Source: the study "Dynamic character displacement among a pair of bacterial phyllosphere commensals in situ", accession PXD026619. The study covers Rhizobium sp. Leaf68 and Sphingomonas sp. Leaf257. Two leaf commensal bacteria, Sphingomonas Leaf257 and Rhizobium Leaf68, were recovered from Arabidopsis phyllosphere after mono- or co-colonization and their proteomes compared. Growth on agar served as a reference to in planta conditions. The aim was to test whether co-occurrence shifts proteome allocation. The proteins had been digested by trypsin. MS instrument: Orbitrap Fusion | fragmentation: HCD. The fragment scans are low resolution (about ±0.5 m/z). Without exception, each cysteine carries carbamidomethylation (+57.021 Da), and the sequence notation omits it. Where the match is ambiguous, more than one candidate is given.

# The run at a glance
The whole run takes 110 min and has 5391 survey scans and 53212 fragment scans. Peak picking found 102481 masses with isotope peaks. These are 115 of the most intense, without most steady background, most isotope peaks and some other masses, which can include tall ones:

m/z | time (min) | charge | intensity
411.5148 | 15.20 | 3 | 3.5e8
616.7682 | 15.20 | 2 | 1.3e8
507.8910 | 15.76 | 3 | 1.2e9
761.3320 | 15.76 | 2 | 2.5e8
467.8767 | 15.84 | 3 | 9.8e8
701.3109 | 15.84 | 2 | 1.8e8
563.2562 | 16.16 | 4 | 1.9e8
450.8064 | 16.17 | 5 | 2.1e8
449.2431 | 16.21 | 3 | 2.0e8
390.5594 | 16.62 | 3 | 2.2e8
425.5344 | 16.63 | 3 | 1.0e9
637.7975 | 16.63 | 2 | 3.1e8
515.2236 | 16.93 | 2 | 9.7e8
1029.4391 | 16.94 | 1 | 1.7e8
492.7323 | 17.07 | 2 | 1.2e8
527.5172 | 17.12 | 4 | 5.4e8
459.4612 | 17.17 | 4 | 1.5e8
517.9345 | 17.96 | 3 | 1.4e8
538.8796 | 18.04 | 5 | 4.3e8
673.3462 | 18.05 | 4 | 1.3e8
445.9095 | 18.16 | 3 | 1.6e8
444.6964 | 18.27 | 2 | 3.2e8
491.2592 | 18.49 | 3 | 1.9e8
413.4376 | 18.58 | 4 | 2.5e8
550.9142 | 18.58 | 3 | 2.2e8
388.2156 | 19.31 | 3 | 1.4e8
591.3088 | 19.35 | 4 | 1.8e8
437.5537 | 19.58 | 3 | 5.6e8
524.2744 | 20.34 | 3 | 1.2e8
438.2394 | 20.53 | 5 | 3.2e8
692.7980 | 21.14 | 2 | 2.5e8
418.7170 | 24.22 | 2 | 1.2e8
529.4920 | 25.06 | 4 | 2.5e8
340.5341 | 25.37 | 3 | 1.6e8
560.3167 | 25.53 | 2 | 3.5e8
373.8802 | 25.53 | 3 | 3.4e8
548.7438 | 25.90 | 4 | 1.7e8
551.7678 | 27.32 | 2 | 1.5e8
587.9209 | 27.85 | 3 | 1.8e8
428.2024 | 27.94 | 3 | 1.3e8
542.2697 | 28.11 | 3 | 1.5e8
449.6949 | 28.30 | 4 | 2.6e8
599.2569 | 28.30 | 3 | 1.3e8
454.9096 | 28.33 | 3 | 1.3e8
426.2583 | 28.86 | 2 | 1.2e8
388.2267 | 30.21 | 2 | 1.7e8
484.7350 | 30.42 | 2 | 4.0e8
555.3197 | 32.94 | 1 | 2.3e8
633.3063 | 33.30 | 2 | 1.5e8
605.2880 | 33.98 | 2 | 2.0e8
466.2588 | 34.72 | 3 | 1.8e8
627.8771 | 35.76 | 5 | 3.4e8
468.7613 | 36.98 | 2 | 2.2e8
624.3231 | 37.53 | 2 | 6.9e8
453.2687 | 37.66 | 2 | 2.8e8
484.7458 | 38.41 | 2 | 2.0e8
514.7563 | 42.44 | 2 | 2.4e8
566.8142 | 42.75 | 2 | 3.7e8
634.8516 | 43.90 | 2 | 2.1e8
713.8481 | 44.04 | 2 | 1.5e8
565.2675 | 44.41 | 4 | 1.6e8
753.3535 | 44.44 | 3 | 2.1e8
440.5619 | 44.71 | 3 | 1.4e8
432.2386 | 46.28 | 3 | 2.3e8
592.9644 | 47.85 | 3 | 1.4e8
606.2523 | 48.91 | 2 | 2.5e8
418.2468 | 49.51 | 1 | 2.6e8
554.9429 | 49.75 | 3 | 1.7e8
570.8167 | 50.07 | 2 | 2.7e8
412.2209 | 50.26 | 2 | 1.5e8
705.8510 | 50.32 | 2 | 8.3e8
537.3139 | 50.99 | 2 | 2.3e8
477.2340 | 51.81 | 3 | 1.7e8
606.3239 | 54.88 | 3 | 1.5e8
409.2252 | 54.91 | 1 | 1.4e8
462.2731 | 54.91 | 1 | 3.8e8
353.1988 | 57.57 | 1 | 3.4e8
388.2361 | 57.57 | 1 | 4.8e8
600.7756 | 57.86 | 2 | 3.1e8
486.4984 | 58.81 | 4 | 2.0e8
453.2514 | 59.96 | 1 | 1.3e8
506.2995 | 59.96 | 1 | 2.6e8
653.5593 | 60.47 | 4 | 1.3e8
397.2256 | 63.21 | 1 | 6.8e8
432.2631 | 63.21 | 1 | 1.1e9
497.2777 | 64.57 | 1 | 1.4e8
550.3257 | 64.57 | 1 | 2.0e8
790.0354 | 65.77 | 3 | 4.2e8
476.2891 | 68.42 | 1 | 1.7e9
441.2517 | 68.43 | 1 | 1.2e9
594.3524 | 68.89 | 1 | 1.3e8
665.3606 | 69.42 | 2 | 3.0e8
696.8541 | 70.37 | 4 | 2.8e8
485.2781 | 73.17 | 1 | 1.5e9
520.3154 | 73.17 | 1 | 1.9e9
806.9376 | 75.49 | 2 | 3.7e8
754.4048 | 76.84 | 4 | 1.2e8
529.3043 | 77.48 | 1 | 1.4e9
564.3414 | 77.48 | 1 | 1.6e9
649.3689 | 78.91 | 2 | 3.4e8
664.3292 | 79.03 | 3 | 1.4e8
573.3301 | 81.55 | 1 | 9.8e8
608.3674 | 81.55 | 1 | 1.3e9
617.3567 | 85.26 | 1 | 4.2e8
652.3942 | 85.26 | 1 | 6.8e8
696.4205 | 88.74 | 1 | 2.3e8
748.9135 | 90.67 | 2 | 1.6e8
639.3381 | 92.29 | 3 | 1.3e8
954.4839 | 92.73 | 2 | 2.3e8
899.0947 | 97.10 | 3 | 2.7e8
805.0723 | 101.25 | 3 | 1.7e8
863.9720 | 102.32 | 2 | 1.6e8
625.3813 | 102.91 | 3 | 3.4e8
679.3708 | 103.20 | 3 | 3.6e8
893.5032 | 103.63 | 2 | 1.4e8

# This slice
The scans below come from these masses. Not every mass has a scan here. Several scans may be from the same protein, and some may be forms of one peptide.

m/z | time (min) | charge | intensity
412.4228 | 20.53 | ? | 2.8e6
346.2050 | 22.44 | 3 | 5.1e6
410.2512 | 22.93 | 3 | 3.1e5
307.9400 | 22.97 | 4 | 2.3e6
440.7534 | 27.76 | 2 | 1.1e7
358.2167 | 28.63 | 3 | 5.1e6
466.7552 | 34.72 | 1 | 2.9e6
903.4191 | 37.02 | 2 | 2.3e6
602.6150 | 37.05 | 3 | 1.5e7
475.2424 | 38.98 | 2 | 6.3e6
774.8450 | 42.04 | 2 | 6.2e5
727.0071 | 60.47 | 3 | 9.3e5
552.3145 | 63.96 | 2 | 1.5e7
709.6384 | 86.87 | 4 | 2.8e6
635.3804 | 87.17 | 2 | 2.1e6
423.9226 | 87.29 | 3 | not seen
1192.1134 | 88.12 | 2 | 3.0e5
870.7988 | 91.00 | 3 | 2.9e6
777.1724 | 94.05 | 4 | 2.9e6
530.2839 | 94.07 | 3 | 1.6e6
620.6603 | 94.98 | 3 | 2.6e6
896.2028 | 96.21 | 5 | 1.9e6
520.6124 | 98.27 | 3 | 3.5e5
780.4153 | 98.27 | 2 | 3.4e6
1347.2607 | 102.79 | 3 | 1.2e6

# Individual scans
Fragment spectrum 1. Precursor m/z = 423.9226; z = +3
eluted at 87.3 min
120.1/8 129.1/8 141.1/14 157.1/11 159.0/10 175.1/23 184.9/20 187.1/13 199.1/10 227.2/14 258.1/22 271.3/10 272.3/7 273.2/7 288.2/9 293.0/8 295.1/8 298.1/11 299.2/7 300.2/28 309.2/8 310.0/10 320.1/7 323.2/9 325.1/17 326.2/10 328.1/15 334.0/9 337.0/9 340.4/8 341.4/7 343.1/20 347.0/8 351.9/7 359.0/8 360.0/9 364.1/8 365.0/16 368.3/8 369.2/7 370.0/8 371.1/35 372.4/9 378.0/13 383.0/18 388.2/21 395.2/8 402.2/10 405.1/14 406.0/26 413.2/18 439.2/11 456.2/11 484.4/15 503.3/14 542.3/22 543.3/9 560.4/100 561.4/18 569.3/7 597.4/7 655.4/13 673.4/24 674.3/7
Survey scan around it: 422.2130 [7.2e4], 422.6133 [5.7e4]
Rank 1: ADAILLIGTNLR
How sure: firm
Labelled peaks: y5 560.4; b4 371.1; y6 673.4; y1 175.1; y5-H2O or y10++ 542.3; b3 258.1; y5 M+1 561.4; b5 484.4; y4 503.3; b2 187.1; y1-H2O 157.1; y3 402.2; y2 288.2; y6 M+1 674.3; b6 597.4

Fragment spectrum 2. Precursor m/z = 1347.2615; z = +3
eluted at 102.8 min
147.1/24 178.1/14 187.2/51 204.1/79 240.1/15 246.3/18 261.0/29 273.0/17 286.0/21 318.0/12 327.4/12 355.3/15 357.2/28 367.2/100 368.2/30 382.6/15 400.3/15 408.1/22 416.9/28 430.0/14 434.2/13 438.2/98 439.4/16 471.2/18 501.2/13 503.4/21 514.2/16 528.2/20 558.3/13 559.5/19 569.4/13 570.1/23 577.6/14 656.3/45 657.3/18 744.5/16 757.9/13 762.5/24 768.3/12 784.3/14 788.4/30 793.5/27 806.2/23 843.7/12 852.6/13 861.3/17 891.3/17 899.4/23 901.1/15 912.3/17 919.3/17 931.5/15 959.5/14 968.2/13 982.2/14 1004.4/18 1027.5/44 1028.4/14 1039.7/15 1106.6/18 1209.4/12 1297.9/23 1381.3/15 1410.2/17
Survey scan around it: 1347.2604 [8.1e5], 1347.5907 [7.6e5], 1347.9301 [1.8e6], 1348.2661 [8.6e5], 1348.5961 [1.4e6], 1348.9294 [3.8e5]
Rank 1: EGVMEFLLINHPLDCPICDQGGECDLQDQSMAYGK
How sure: good
Labelled peaks: y3 367.2; y4 438.2; y2 204.1; b2 187.2; y6 656.3; y9 1027.5; y3 M+1 368.2; b7-H2O 788.4; y1 147.1; b7 806.2; y8 899.4; b3 286.0; b5-H2O 528.2; y6 M+1 657.3; b8 919.3; y9++ 514.2; y4 M+1 439.4; y7 784.3; y9 M+1 1028.4; y5 569.4

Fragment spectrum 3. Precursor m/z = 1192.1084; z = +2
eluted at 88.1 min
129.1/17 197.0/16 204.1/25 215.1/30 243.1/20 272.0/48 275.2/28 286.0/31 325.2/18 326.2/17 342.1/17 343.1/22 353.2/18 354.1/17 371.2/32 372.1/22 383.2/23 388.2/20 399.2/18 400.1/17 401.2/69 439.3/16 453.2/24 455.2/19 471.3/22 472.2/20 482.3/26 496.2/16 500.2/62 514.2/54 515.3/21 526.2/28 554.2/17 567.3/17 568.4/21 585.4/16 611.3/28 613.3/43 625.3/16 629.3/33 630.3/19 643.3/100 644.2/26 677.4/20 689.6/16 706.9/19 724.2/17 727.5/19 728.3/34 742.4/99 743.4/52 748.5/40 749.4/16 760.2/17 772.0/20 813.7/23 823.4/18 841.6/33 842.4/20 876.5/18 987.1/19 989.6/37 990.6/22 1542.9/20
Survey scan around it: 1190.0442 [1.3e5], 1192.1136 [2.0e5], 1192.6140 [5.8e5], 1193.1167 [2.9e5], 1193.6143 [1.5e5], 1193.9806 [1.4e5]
Rank 1: VDGVEIEVPQGATVLQACELAGK
How sure: firm
Labelled peaks: b7 742.4; b5 500.2; b7 M+1 743.4; b3 272.0; b6 613.3; y7 748.5; y9 989.6; b8 841.6; b4 371.2; b2 215.1; y3 275.2; b5-H2O 482.3; y2 204.1; y9 M+1 990.6; y15 1542.9; y15++ 772.0; y4 388.2; y6 677.4; b8 M+1 842.4; y8 876.5; b8-H2O 823.4; b4-H2O 353.2; y1-H2O 129.1; y7 M+1 749.4; b2-H2O 197.0; a6 585.4

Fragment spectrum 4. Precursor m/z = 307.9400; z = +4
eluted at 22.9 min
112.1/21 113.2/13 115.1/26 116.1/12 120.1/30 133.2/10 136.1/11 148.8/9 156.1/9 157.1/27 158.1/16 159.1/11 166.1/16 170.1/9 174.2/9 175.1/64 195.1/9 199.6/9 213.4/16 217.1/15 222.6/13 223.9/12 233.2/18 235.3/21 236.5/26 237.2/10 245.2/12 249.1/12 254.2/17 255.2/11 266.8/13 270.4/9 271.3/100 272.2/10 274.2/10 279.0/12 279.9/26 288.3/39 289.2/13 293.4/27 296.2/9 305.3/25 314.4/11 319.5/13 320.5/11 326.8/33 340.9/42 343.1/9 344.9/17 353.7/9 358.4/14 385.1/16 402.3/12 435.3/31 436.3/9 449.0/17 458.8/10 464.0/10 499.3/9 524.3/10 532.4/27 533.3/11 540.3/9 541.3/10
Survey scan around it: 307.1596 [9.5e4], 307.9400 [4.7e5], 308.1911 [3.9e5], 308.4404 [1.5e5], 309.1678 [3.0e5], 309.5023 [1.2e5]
Rank 1: RRLDRPFIR
How sure: good
Next best: RLDRPFIRR (speculative)
Labelled peaks (first sequence): b4++ 271.3; y1 175.1; y2 288.3; y3 435.3; imm(F) 120.1; y4 532.4; y5++ 344.9; y4++ 266.8; y6++ 402.3; y4 M+1 533.3; y7++ 458.8; b4 541.3; y3 M+1 436.3

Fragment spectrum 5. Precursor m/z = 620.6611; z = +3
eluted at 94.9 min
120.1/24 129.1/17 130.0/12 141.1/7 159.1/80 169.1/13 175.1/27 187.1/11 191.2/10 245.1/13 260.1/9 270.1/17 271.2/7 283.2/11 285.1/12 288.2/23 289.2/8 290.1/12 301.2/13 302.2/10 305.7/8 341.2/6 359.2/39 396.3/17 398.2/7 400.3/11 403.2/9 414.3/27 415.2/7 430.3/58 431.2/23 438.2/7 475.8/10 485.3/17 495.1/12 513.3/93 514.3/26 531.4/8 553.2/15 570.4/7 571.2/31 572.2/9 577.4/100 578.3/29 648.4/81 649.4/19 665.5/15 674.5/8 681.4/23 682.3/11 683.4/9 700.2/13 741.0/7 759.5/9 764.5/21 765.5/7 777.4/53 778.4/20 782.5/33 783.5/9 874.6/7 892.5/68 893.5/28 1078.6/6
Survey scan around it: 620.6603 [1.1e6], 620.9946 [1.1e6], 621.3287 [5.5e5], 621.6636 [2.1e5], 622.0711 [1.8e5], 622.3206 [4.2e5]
Rank 1: DGKLVPATWDEAFAAIR
How sure: firm
Labelled peaks: y5 577.4; b5 513.3; y6 648.4; imm(W) 159.1; y8 892.5; y4 430.3; y7 777.4; y3 359.2; b8 782.5; y5 M+1 578.3; y8 M+1 893.5; y1 175.1; b4 414.3; b5 M+1 514.3; imm(F) 120.1; y4 M+1 431.2; y2 288.2; b7 681.4; b8-H2O 764.5; y7 M+1 778.4; y6 M+1 649.4; b4-H2O 396.3; y12-H2O++ 665.5; b3 301.2; b3-H2O 283.2; b7 M+1 682.3; b9-H2O++ 475.8; y7-H2O 759.5; b8 M+1 783.5; y12++ 674.5; b6++ 305.7; b4 M+1 415.2; y8-H2O 874.6; y9 1078.6

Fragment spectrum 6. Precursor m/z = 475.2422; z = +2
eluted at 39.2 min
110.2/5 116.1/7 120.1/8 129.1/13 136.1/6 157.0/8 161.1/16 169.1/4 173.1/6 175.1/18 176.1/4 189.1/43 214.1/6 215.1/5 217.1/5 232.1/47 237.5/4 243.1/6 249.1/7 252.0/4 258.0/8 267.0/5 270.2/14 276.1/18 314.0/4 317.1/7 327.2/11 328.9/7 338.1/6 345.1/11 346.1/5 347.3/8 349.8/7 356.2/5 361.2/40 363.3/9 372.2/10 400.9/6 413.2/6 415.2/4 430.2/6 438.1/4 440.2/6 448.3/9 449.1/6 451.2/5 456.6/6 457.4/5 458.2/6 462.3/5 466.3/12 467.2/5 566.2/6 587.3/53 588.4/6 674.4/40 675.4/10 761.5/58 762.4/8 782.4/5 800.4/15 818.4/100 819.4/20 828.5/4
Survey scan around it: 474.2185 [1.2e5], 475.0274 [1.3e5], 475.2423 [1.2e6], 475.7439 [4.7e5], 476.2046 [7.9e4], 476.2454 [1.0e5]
Rank 1: MGSSLLEGR
How sure: firm
Labelled peaks: y8 818.4; y7 761.5; y5 587.3; y2 232.1; b2 189.1; y6 674.4; y3 361.2; y8 M+1 819.4; y1 175.1; b3 276.1; a2 161.1; y8-H2O 800.4; precursor-H2O++ 466.3; b4-H2O 345.1; y7-H2O++ 372.2; y6 M+1 675.4; a5 448.3; y1-H2O 157.0; b3-H2O 258.0; y7 M+1 762.4; y5 M+1 588.4; b5-H2O 458.2; y2-H2O 214.1

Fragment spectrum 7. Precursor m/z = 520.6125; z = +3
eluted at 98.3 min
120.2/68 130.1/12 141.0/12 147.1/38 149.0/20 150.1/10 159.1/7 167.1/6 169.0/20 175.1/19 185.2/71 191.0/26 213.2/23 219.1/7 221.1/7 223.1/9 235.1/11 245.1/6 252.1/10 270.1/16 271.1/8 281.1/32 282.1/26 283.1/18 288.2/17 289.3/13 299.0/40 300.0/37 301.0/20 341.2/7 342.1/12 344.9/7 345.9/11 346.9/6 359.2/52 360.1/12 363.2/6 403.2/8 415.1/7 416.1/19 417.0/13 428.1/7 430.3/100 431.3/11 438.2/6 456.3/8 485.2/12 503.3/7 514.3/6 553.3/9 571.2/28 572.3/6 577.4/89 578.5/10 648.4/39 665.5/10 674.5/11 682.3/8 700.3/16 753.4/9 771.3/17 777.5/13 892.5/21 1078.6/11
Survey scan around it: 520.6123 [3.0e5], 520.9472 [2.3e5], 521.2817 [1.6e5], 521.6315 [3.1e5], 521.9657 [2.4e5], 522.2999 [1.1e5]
Against scan 5, this peptide measures about 300.15 Da lighter. Recurring here: that scan's y3, y4, y5, y6, y7, y8, y9 and y12++. Moved by the same mass: that scan's b5 to 213.2 (b2 here).
Rank 1: LVPATWDEAFAAIR
How sure: firm
Labelled peaks: y4 430.3; y5 577.4; a2 185.2; imm(F) 120.2; y3 359.2; y6 648.4; b2 213.2; y8 892.5; y1 175.1; y2 288.2; y2-H2O 270.1; y7 777.5; y3 M+1 360.1; y12++ 674.5; y4 M+1 431.3; y9 1078.6; y12-H2O++ 665.5; y5 M+1 578.5; y3-H2O 341.2; imm(W) 159.1; b4-H2O 363.2

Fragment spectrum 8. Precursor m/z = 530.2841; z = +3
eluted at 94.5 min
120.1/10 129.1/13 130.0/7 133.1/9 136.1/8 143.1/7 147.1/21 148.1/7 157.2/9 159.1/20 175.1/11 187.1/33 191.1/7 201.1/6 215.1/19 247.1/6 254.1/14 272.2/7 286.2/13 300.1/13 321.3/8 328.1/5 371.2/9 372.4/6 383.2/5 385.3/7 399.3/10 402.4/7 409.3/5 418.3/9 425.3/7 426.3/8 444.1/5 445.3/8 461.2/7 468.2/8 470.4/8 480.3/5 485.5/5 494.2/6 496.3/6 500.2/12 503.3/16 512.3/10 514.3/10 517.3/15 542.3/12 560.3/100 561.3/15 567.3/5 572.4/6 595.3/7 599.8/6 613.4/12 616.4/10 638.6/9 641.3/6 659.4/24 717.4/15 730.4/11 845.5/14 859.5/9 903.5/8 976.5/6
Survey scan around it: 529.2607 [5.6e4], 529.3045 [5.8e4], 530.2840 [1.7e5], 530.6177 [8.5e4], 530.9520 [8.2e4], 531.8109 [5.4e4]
Rank 1: TLAIDVMDAVGTNIR
How sure: firm
Labelled peaks: y5 560.3; a2 187.1; y6 659.4; b2 215.1; y4 503.3; y5 M+1 561.3; y8 845.5; b3 286.2; b6 613.4; y5-H2O 542.3; y7 730.4; y1 175.1; b4 399.3; b5 514.3; y1-H2O 157.2; b8 859.5; y3 402.4; y3-NH3 385.3; y9 976.5; y6-H2O 641.3; b5-H2O 496.3

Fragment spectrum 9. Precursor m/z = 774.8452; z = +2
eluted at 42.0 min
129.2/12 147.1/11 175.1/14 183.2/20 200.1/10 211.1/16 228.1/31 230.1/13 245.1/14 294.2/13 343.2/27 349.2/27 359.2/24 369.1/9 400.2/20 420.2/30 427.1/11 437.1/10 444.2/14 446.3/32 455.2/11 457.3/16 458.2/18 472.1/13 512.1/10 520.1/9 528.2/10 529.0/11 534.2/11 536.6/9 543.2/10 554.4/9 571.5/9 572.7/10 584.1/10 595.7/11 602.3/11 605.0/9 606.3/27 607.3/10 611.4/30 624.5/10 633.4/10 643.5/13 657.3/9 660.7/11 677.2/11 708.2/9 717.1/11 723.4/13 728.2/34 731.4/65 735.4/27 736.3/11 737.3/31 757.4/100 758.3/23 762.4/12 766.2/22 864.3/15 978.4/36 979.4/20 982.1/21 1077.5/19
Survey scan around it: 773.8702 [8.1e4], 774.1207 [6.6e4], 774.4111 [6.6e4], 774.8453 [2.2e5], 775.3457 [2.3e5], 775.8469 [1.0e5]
Rank 1: INDEVNEEWASDK
How sure: firm
Labelled peaks: y8 978.4; b2 228.1; y4 420.2; y6 735.4; y5 606.3; y3 349.2; b3 343.2; y8 M+1 979.4; y9 1077.5; b2-NH3 211.1; y7 864.3; a4 444.2; b4 472.1; y1-H2O 129.2; y6 M+1 736.3; y1 147.1; b4-NH3 455.2; y5 M+1 607.3; a5 543.2; a2 200.1

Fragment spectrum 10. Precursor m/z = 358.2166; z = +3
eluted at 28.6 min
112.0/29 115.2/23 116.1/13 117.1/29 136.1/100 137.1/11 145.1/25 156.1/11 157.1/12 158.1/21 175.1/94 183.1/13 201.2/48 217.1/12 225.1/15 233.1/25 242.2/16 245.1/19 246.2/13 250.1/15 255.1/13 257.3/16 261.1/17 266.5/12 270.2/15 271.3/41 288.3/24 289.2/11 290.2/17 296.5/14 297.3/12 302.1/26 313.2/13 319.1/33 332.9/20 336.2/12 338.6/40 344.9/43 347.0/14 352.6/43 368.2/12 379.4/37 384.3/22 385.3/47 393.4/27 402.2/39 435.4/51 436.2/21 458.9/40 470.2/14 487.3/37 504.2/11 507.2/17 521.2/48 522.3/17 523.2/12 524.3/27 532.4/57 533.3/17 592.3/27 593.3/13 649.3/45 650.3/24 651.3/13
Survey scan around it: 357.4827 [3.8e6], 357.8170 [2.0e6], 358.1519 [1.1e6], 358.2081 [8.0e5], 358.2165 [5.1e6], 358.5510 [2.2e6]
Relative to scan 4, this peptide measures about 156.10 Da lighter. Recurring here: scan 4's y1, y2, y3, y4, y5++, y6++ and y7++. Shifted by that mass: that scan's b4 to 385.3 (b3 here).
Rank 1: RLDRPFIR
How sure: firm
Labelled peaks: y1 175.1; y4 532.4; y3 435.4; b3 385.3; precursor-H2O+++ 352.6; y5++ 344.9; b4++ 271.3; y7++ 458.9; y6++ 402.2; b6++ or y6-H2O++ 393.4; y2 288.3; y4 M+1 533.3; a2 242.2; b2 or y2-H2O 270.2

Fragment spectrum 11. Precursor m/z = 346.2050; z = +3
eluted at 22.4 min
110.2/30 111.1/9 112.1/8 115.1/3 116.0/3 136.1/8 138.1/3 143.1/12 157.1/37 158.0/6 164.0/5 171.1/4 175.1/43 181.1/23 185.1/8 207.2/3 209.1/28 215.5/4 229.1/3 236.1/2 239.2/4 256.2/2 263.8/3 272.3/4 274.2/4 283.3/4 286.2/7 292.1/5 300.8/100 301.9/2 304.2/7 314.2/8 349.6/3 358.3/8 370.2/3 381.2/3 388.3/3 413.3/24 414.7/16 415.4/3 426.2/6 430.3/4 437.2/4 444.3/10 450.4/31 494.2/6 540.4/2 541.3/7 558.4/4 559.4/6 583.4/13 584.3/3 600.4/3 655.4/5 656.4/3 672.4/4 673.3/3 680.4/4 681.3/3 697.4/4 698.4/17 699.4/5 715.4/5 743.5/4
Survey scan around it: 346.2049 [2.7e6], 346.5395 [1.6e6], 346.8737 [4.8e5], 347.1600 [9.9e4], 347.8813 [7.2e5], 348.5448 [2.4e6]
Rank 1: HAIDGLVRR
How sure: firm
Labelled peaks: y5++ or y8+++ 300.8; y1 175.1; y1-H2O 157.1; y8++ 450.4; imm(H) 110.2; b2 209.1; y3-NH3 413.3; a2 181.1; y6-NH3 698.4; y7++ 414.7; y5-NH3 583.4; y2-NH3 314.2; b5 494.2; y6-NH3 M+1 699.4; y6 715.4; y3 430.3; b4 437.2; y5-NH3 M+1 584.3; y5 600.4

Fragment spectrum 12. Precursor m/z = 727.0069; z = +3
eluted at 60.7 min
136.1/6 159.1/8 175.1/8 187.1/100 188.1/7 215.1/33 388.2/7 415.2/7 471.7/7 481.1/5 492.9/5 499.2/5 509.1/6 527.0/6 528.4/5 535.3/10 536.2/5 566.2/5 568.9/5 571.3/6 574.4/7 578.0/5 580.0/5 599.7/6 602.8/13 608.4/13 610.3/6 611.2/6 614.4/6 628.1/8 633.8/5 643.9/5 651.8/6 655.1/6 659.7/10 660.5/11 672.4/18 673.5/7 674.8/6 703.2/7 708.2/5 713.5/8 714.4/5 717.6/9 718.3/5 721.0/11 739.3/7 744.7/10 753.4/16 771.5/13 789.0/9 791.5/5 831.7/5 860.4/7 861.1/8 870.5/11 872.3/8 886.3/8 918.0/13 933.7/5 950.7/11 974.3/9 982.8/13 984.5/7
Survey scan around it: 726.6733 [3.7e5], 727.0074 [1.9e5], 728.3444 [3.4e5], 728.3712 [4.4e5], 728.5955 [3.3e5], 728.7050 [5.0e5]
Rank 1: TLEDGSAWNGYNVVHM[Oxidation]AAAR via the M+1 peak
How sure: fair
Next best: TLEDGSAWN[Deamidated]GYNVVHM[Oxidation]AAAR (speculative)
Labelled peaks (first sequence): a2 187.1; b2 215.1; y6 672.4; y17++ 918.0; y18++ 982.8; y11++ 602.8; y7 771.5; precursor-H2O+++ 721.0; y8 870.5; y12++ 659.7; y5 535.3; b9 974.3; imm(W) 159.1; y1 175.1; y9 984.5; y4 388.2; y6 M+1 673.5; imm(Y) 136.1

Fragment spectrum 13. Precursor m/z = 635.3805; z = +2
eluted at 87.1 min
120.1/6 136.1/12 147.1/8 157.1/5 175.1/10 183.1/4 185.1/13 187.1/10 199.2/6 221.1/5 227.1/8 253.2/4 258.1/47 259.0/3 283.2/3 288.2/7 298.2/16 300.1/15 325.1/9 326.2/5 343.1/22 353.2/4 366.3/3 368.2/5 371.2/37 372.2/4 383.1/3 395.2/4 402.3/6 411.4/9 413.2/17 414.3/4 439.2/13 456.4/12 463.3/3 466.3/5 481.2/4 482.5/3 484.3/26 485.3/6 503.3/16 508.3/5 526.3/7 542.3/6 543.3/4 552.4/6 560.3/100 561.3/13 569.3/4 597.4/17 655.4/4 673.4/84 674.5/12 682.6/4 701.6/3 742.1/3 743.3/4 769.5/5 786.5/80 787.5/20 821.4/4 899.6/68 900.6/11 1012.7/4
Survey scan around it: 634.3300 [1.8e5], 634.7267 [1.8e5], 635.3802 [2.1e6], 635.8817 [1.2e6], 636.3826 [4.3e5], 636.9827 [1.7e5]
Same neutral mass as scan 1, in a different charge state and at about the same time. The peaks in common include that scan's b5, b6, y1, y2, y3, y4, y5 and y6.
Rank 1: ADAILLIGTNLR
How sure: firm
Labelled peaks: y5 560.3; y6 673.4; y7 786.5; y8 899.6; b3 258.1; b4 371.2; b5 484.3; a4 343.1; y7 M+1 787.5; b6 597.4; y4 503.3; y5 M+1 561.3; y6 M+1 674.5; a5 456.4; y8 M+1 900.6; b2 187.1; y1 175.1; y2 288.2; y3 402.3; y1-H2O 157.1; y7-NH3 769.5; b5-H2O 466.3; b4-H2O 353.2; b4 M+1 372.2; y6-H2O 655.4; y9 1012.7

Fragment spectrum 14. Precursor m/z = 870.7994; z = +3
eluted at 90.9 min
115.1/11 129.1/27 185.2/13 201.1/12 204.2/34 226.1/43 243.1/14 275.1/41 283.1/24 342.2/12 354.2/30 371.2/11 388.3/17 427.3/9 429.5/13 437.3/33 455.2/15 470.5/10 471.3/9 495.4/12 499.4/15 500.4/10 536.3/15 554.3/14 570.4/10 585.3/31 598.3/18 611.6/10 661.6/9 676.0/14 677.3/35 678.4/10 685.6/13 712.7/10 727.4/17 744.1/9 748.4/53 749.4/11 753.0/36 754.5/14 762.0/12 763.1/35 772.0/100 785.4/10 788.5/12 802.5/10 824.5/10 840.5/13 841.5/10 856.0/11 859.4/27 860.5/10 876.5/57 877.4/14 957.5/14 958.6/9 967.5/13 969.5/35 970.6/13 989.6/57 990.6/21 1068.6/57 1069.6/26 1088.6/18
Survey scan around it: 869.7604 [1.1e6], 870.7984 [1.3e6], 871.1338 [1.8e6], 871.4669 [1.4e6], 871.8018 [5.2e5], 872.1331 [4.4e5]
Relative to scan 3, the neutral mass is about 227.17 Da heavier. The peaks in common include scan 3's y2, y3, y4, y6, y7, y8, y9 and y15++. Moved by the same mass: scan 3's b4 to 598.3 (b6 here), b5 to 727.4 (b7 here), b6 to 840.5 (b8 here), b7 to 969.5 (b9 here), b8 to 1068.6 (b10 here).
Rank 1: VKVDGVEIEVPQGATVLQACELAGK
How sure: firm
Labelled peaks: y15++ 772.0; y9 989.6; b10 1068.6; y8 876.5; y7 748.4; y3 275.1; b15-H2O++ 753.0; y15-H2O++ 763.1; y6 677.3; b9 969.5; y2 204.2; y1-H2O 129.1; b10 M+1 1069.6; y9 M+1 990.6; b6 598.3; y10 1088.6; y4 388.3; b7 727.4; b5 or y5-H2O 499.4; y8 M+1 877.4; b13++ 676.0; b19++ 967.5; b9 M+1 970.6; b8 840.5; y9++ 495.4; b15++ 762.0; y7 M+1 749.4; y4-NH3 371.2; y6 M+1 678.4; b16-H2O++ 802.5; a6 570.4

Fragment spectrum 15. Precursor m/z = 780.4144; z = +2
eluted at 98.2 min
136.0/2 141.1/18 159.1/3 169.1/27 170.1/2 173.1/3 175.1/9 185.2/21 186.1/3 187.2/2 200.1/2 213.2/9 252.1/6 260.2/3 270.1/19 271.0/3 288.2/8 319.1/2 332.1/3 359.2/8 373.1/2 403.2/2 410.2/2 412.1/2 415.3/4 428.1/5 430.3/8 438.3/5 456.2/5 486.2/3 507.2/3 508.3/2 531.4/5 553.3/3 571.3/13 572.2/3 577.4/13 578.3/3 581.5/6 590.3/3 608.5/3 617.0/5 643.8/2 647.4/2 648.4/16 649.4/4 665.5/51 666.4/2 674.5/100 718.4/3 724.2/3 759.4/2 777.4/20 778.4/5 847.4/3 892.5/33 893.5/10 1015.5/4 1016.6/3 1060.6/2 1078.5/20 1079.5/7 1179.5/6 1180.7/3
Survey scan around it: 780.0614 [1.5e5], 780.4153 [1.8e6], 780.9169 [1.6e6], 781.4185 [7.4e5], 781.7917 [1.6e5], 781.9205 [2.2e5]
The same neutral mass as scan 7, in a different charge state and at about the same time. The peaks in common include scan 7's y3, y4, y5, y6, y7, y8, y9 and y12++.
Rank 1: LVPATWDEAFAAIR
How sure: firm
Labelled peaks: y12++ 674.5; y12-H2O++ 665.5; y8 892.5; a2 185.2; y7 777.4; y9 1078.5; y2-H2O 270.1; y6 648.4; y5 577.4; y8 M+1 893.5; y1 175.1; b2 213.2; y4 430.3; y2 288.2; y3 359.2; y9 M+1 1079.5; y10 1179.5; y7 M+1 778.4; y6 M+1 649.4; y5 M+1 578.3; y10 M+1 1180.7; imm(W) 159.1; y10++ 590.3; y9-H2O 1060.6; y7-H2O 759.4

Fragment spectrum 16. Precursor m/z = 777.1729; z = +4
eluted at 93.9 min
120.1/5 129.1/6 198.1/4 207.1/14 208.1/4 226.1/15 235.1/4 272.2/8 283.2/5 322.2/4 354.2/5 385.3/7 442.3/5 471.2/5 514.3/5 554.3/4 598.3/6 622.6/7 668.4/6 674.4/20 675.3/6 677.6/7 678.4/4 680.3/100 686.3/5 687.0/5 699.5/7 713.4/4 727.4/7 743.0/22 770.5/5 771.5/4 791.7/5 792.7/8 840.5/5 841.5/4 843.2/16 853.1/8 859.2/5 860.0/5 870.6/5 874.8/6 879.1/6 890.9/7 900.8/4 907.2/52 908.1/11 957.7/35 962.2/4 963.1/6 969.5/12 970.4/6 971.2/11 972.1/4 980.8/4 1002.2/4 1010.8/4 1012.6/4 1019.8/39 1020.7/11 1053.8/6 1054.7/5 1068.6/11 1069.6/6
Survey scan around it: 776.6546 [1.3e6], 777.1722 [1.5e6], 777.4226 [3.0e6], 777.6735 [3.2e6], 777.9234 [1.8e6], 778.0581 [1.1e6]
Compared with scan 14, the neutral mass is about 495.29 Da heavier. Recurring here: that scan's b6, b7, b8, b9 and b10. Shifted by that mass, divided by the ion's charge: that scan's y2 to 699.5 (y6 here), y3 to 770.5 (y7 here), y9++ to 743.0 (y13++ here), y15++ to 1019.8 (y19++ here).
Rank 1: VKVDGVEIEVPQGATVLQACELAGKEIPR
How sure: firm
Labelled peaks: y19+++ 680.3; y17++ 907.2; y19++ 1019.8; y13++ 743.0; y19-H2O+++ or y19-NH3+++ 674.4; y15++ 843.2; b9 969.5; y18++ 971.2; b10 1068.6; y14++ 792.7; y2 272.2; y6 699.5; y3 385.3; b7 727.4; b6 598.3; b10 M+1 1069.6; b9 M+1 970.4; y7 770.5; b8 840.5; y12++ 686.3; y4 514.3; y9 1012.6

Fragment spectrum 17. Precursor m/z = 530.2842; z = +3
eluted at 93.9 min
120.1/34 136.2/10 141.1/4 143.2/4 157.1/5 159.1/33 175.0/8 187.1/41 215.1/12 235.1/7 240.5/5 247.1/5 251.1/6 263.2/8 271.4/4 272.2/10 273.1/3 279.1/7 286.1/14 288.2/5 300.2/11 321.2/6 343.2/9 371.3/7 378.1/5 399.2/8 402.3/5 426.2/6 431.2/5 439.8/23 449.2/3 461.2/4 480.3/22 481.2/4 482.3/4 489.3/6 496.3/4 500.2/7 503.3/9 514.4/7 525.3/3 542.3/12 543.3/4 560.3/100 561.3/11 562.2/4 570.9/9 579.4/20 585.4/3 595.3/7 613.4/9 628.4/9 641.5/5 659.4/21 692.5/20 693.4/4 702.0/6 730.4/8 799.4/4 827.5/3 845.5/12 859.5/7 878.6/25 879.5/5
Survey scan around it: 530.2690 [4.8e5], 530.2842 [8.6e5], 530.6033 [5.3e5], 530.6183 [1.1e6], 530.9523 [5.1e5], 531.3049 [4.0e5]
The same precursor as scan 8. Shared peaks include that scan's b8, y1, y3, y4, y5, y6, y7 and y8.
Rank 1: TLAIDVMDAVGTNIR
How sure: firm
Labelled peaks: y5 560.3; a2 187.1; y6 659.4; b3 286.1; b2 215.1; y8 845.5; y5-H2O 542.3; y5 M+1 561.3; y4 503.3; b6 613.4; y7 730.4; y1 175.0; b4 399.2; b8 859.5; b5 514.4; y3 402.3; y6-H2O 641.5; y2 288.2; y1-H2O 157.1; b5-H2O 496.3; y5-H2O M+1 543.3; y8-H2O 827.5

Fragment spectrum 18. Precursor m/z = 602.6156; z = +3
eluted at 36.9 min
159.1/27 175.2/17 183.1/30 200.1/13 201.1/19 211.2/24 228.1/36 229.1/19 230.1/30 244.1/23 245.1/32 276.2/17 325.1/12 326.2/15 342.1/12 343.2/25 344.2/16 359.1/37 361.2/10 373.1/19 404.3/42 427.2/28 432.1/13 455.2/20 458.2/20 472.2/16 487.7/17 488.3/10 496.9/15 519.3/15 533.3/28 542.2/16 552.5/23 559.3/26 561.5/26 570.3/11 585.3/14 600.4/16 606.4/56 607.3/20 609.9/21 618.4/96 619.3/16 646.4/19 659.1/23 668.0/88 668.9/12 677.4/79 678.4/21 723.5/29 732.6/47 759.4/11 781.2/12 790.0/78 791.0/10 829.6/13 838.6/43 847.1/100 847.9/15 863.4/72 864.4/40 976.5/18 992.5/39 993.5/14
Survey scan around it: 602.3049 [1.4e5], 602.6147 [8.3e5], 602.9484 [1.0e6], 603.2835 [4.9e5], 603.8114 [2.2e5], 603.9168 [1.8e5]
Against scan 9, the neutral mass is about 257.15 Da heavier. Shared peaks include scan 9's b2, b3 and b4. Shifted by that mass: scan 9's y1 to 404.3 (y3 here), y3 to 606.4 (y5 here), y4 to 677.4 (y6 here), y5 to 863.4 (y7 here), y6 to 992.5 (y8 here).
Rank 1: INDEVNEEWASDKTR
How sure: firm
Labelled peaks: y14++ 847.1; y10++ 618.4; y11++ 668.0; y6 677.4; y13++ 790.0; y7 863.4; y5 606.4; y12++ 732.6; y3 404.3; y7 M+1 864.4; y8 992.5; b2 228.1; imm(W) 159.1; y9++ 561.5; b3 343.2; b2-NH3 211.2; y6 M+1 678.4; b4-NH3 455.2; y5 M+1 607.3; y1 175.2; y2 276.2; b4 472.2; y8++ 496.9; y4 519.3; y8 M+1 993.5; y7++ 432.1; a2 200.1

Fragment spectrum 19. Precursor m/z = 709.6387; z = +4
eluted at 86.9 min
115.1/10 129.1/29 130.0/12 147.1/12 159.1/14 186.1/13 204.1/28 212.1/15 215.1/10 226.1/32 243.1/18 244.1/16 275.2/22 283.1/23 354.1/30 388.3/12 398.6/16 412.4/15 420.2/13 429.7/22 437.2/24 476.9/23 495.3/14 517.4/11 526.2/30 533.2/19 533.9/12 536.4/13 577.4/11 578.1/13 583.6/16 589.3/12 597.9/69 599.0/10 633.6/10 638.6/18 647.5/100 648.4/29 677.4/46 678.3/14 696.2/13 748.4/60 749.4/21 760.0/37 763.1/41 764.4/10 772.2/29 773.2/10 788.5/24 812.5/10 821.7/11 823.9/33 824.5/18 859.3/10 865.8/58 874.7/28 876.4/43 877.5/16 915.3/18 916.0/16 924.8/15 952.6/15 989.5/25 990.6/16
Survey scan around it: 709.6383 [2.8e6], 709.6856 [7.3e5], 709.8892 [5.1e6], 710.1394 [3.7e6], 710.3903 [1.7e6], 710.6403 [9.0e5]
Against scan 14, this peptide measures about 225.15 Da heavier. The peaks in common include that scan's y3, y4, y6, y7, y8, y9, y9++ and y15++. Shifted by that mass, divided by the ion's charge: scan 14's b7 to 952.6 (b9 here), b13++ to 788.5 (b15++ here), b15++ to 874.7 (b17++ here).
Rank 1: PKVKVDGVEIEVPQGATVLQACELAGK
How sure: firm
Labelled peaks: b12++ 647.5; b11++ 597.9; y7 748.4; y6 677.4; y8 876.4; b14++ 760.0; b16++ 823.9; b2 226.1; y1-H2O 129.1; y15++ 772.2; b17++ 874.7; y2 204.1; y9 989.5; b15++ 788.5; b9++ 476.9; y3 275.2; y7 M+1 749.4; y8 M+1 877.5; y9 M+1 990.6; b8++ 412.4; b9 952.6; y9++ 495.3; y6 M+1 678.3; y2-H2O 186.1; b13++ 696.2; y1 147.1; y4 388.3; y16++ 821.7; y5 517.4

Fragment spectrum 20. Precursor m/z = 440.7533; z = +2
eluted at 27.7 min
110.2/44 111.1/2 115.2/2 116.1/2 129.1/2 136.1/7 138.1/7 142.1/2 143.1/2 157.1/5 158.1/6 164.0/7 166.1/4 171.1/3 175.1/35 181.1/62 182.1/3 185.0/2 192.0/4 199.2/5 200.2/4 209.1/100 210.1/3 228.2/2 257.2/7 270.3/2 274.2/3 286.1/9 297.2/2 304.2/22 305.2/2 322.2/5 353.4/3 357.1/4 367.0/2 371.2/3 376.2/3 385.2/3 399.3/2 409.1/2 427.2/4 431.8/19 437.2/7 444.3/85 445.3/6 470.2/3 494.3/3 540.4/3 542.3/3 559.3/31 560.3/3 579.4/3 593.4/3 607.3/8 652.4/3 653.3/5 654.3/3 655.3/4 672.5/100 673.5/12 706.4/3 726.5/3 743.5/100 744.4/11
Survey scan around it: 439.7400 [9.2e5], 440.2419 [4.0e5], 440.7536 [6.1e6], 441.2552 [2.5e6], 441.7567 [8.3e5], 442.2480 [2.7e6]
Relative to scan 11, this peptide measures about 156.10 Da lighter. Shared peaks include that scan's b2, b4, b5 and y1. Moved by the same mass: that scan's y3 to 274.2 (y2 here), y5 to 444.3 (y4 here), y6 to 559.3 (y5 here).
Rank 1: HAIDGLVR
How sure: firm
Labelled peaks: b2 209.1; y7 743.5; y6 672.5; y4 444.3; a2 181.1; y1 175.1; y5 559.3; b3-H2O 304.2; precursor-H2O++ 431.8; y6 M+1 673.5; y7 M+1 744.4; b6 607.3; y2-NH3 257.2; b4 437.2; y1-NH3 158.1; y4 M+1 445.3; b3 322.2; y1-H2O 157.1; b5 494.3; y5 M+1 560.3; y2 274.2; b7 706.4

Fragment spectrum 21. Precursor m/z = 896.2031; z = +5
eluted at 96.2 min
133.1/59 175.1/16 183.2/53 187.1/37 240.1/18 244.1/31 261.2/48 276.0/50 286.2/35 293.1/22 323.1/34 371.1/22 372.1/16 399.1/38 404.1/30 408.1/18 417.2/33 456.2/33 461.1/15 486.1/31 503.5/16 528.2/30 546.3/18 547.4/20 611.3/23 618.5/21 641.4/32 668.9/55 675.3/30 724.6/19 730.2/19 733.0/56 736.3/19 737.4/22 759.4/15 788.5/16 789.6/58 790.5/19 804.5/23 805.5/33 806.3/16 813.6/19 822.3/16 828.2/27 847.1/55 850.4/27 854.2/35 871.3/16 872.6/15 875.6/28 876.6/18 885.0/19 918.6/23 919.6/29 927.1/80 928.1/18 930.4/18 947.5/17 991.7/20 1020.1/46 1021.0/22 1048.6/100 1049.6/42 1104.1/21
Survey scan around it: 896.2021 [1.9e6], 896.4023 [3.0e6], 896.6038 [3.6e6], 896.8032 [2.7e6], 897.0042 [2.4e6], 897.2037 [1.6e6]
Against scan 2, this peptide measures about 437.22 Da heavier. Recurring here: scan 2's b2, b3 and b8. Shifted by that mass, divided by the ion's charge: that scan's y2 to 641.4 (y6 here), y3 to 804.5 (y7 here), y4 to 875.6 (y8 here), y9++ to 733.0 (y13++ here).
Rank 1: EGVMEFLLINHPLDCPICDQGGECDLQDQSMAYGKGHSR
How sure: firm
Labelled peaks: y19++ 1048.6; y16++ 927.1; y14++ 789.6; y13++ 733.0; y12++ 668.9; y15++ 847.1; y18++ 1020.1; y3 399.1; b2 187.1; b3 286.2; b4 417.2; y4 456.2; y6 641.4; b6-H2O 675.3; b5-H2O 528.2; b8 919.6; y8 875.6; y7 804.5; y11++ 611.3; y10++ 547.4; y17++ 991.7; b15++ 885.0; y8 M+1 876.6; b5 546.3; y1 175.1

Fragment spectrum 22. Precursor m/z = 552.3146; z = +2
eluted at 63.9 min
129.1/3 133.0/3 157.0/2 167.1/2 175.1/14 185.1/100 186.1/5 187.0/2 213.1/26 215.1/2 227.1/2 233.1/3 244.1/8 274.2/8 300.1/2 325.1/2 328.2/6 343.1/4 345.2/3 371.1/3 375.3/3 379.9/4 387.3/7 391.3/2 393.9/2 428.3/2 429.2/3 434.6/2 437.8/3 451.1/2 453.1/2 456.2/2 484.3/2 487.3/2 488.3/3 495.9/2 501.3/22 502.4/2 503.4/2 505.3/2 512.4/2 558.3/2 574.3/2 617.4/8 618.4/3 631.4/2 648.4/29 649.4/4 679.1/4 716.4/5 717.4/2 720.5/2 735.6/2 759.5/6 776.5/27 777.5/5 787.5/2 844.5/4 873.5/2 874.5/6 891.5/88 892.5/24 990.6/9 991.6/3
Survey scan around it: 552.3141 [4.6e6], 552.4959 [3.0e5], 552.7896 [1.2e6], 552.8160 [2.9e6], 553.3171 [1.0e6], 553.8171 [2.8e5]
Rank 1: LVDQFNLVR
How sure: firm
Labelled peaks: a2 185.1; y7 891.5; y5 648.4; y6 776.5; b2 213.1; y7 M+1 892.5; y4 501.3; y1 175.1; y8 990.6; y2 274.2; y3 387.3; y6-NH3 759.5; b3 328.2; y7-NH3 874.5; y6 M+1 777.5; y5 M+1 649.4; y8 M+1 991.6; a4 428.3; y7-H2O 873.5; y4-NH3 484.3; y4 M+1 502.4

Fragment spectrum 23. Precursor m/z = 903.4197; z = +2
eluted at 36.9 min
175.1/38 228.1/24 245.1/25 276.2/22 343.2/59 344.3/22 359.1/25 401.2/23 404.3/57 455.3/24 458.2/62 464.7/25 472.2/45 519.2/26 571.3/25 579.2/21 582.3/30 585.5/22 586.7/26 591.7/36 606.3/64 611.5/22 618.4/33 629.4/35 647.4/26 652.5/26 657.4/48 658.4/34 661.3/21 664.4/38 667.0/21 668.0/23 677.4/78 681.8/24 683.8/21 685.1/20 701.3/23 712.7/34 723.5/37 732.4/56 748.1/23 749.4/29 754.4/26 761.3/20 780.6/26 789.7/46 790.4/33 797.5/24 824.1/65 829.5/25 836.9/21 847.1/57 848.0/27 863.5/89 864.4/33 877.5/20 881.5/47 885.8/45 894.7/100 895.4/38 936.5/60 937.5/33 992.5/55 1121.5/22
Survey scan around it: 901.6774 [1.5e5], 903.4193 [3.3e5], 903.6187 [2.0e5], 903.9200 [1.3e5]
Same neutral mass as scan 18, at another charge and at about the same time. Recurring here: scan 18's y5, y6, y7, y8, y10++, y11++, y12++ and y14++.
Rank 1: INDEVNEEWASDKTR
How sure: firm
Labelled peaks: precursor-H2O++ 894.7; y7 863.5; y6 677.4; y5 606.3; b3 343.2; y3 404.3; y14++ 847.1; y12++ 732.4; y8 992.5; b4 472.2; y1 175.1; y7 M+1 864.4; y10++ 618.4; y4 519.2; b5 571.3; b4-NH3 455.3; b2 228.1; y11++ 668.0; y2 276.2; y9 1121.5

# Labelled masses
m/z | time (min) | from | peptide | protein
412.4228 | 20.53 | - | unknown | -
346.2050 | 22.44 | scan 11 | HAIDGLVRR | nuoG
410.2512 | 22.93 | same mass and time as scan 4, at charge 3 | RRLDRPFIR | nuoG
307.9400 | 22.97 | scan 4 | RRLDRPFIR | nuoG
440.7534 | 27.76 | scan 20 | HAIDGLVR | nuoG
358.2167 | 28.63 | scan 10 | RLDRPFIR | nuoG
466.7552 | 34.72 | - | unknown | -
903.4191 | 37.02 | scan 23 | INDEVNEEWASDKTR | nuoG
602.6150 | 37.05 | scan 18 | INDEVNEEWASDKTR | nuoG
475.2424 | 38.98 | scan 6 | MGSSLLEGR | nuoG
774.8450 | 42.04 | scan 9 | INDEVNEEWASDK | nuoG
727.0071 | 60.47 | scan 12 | TLEDGSAWNGYNVVHM[Oxidation]AAAR via the M+1 peak (uncertain) | nuoG
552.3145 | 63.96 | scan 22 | LVDQFNLVR | nuoG
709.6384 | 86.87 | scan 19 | PKVKVDGVEIEVPQGATVLQACELAGK | nuoG
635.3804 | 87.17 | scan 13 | ADAILLIGTNLR | nuoG
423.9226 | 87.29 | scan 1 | ADAILLIGTNLR | nuoG
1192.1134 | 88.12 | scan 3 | VDGVEIEVPQGATVLQACELAGK | nuoG
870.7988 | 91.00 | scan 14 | VKVDGVEIEVPQGATVLQACELAGK | nuoG
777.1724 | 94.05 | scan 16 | VKVDGVEIEVPQGATVLQACELAGKEIPR | nuoG
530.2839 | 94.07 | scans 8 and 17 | TLAIDVMDAVGTNIR | nuoG
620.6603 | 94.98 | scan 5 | DGKLVPATWDEAFAAIR | nuoG
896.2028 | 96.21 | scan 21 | EGVMEFLLINHPLDCPICDQGGECDLQDQSMAYGKGHSR | nuoG
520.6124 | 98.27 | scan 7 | LVPATWDEAFAAIR | nuoG
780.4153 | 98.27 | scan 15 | LVPATWDEAFAAIR | nuoG
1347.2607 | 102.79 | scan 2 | EGVMEFLLINHPLDCPICDQGGECDLQDQSMAYGK | nuoG

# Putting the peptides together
- Scans 1, 2, 3, 4, 5, 6, 7, 8, 9, 10, 11, 12, 13, 14, 15, 16, 17, 18, 19, 20, 21, 22 and 23: 19 peptides of NADH-quinone oxidoreductase (nuoG, A0ABU5LNQ1, Sphingomonas sanguinis). These scans cover residues 2-32, 85-123, 219-233, 248-279, 281-297, 328-336, 362-373 and 452-480 of its 672 residues.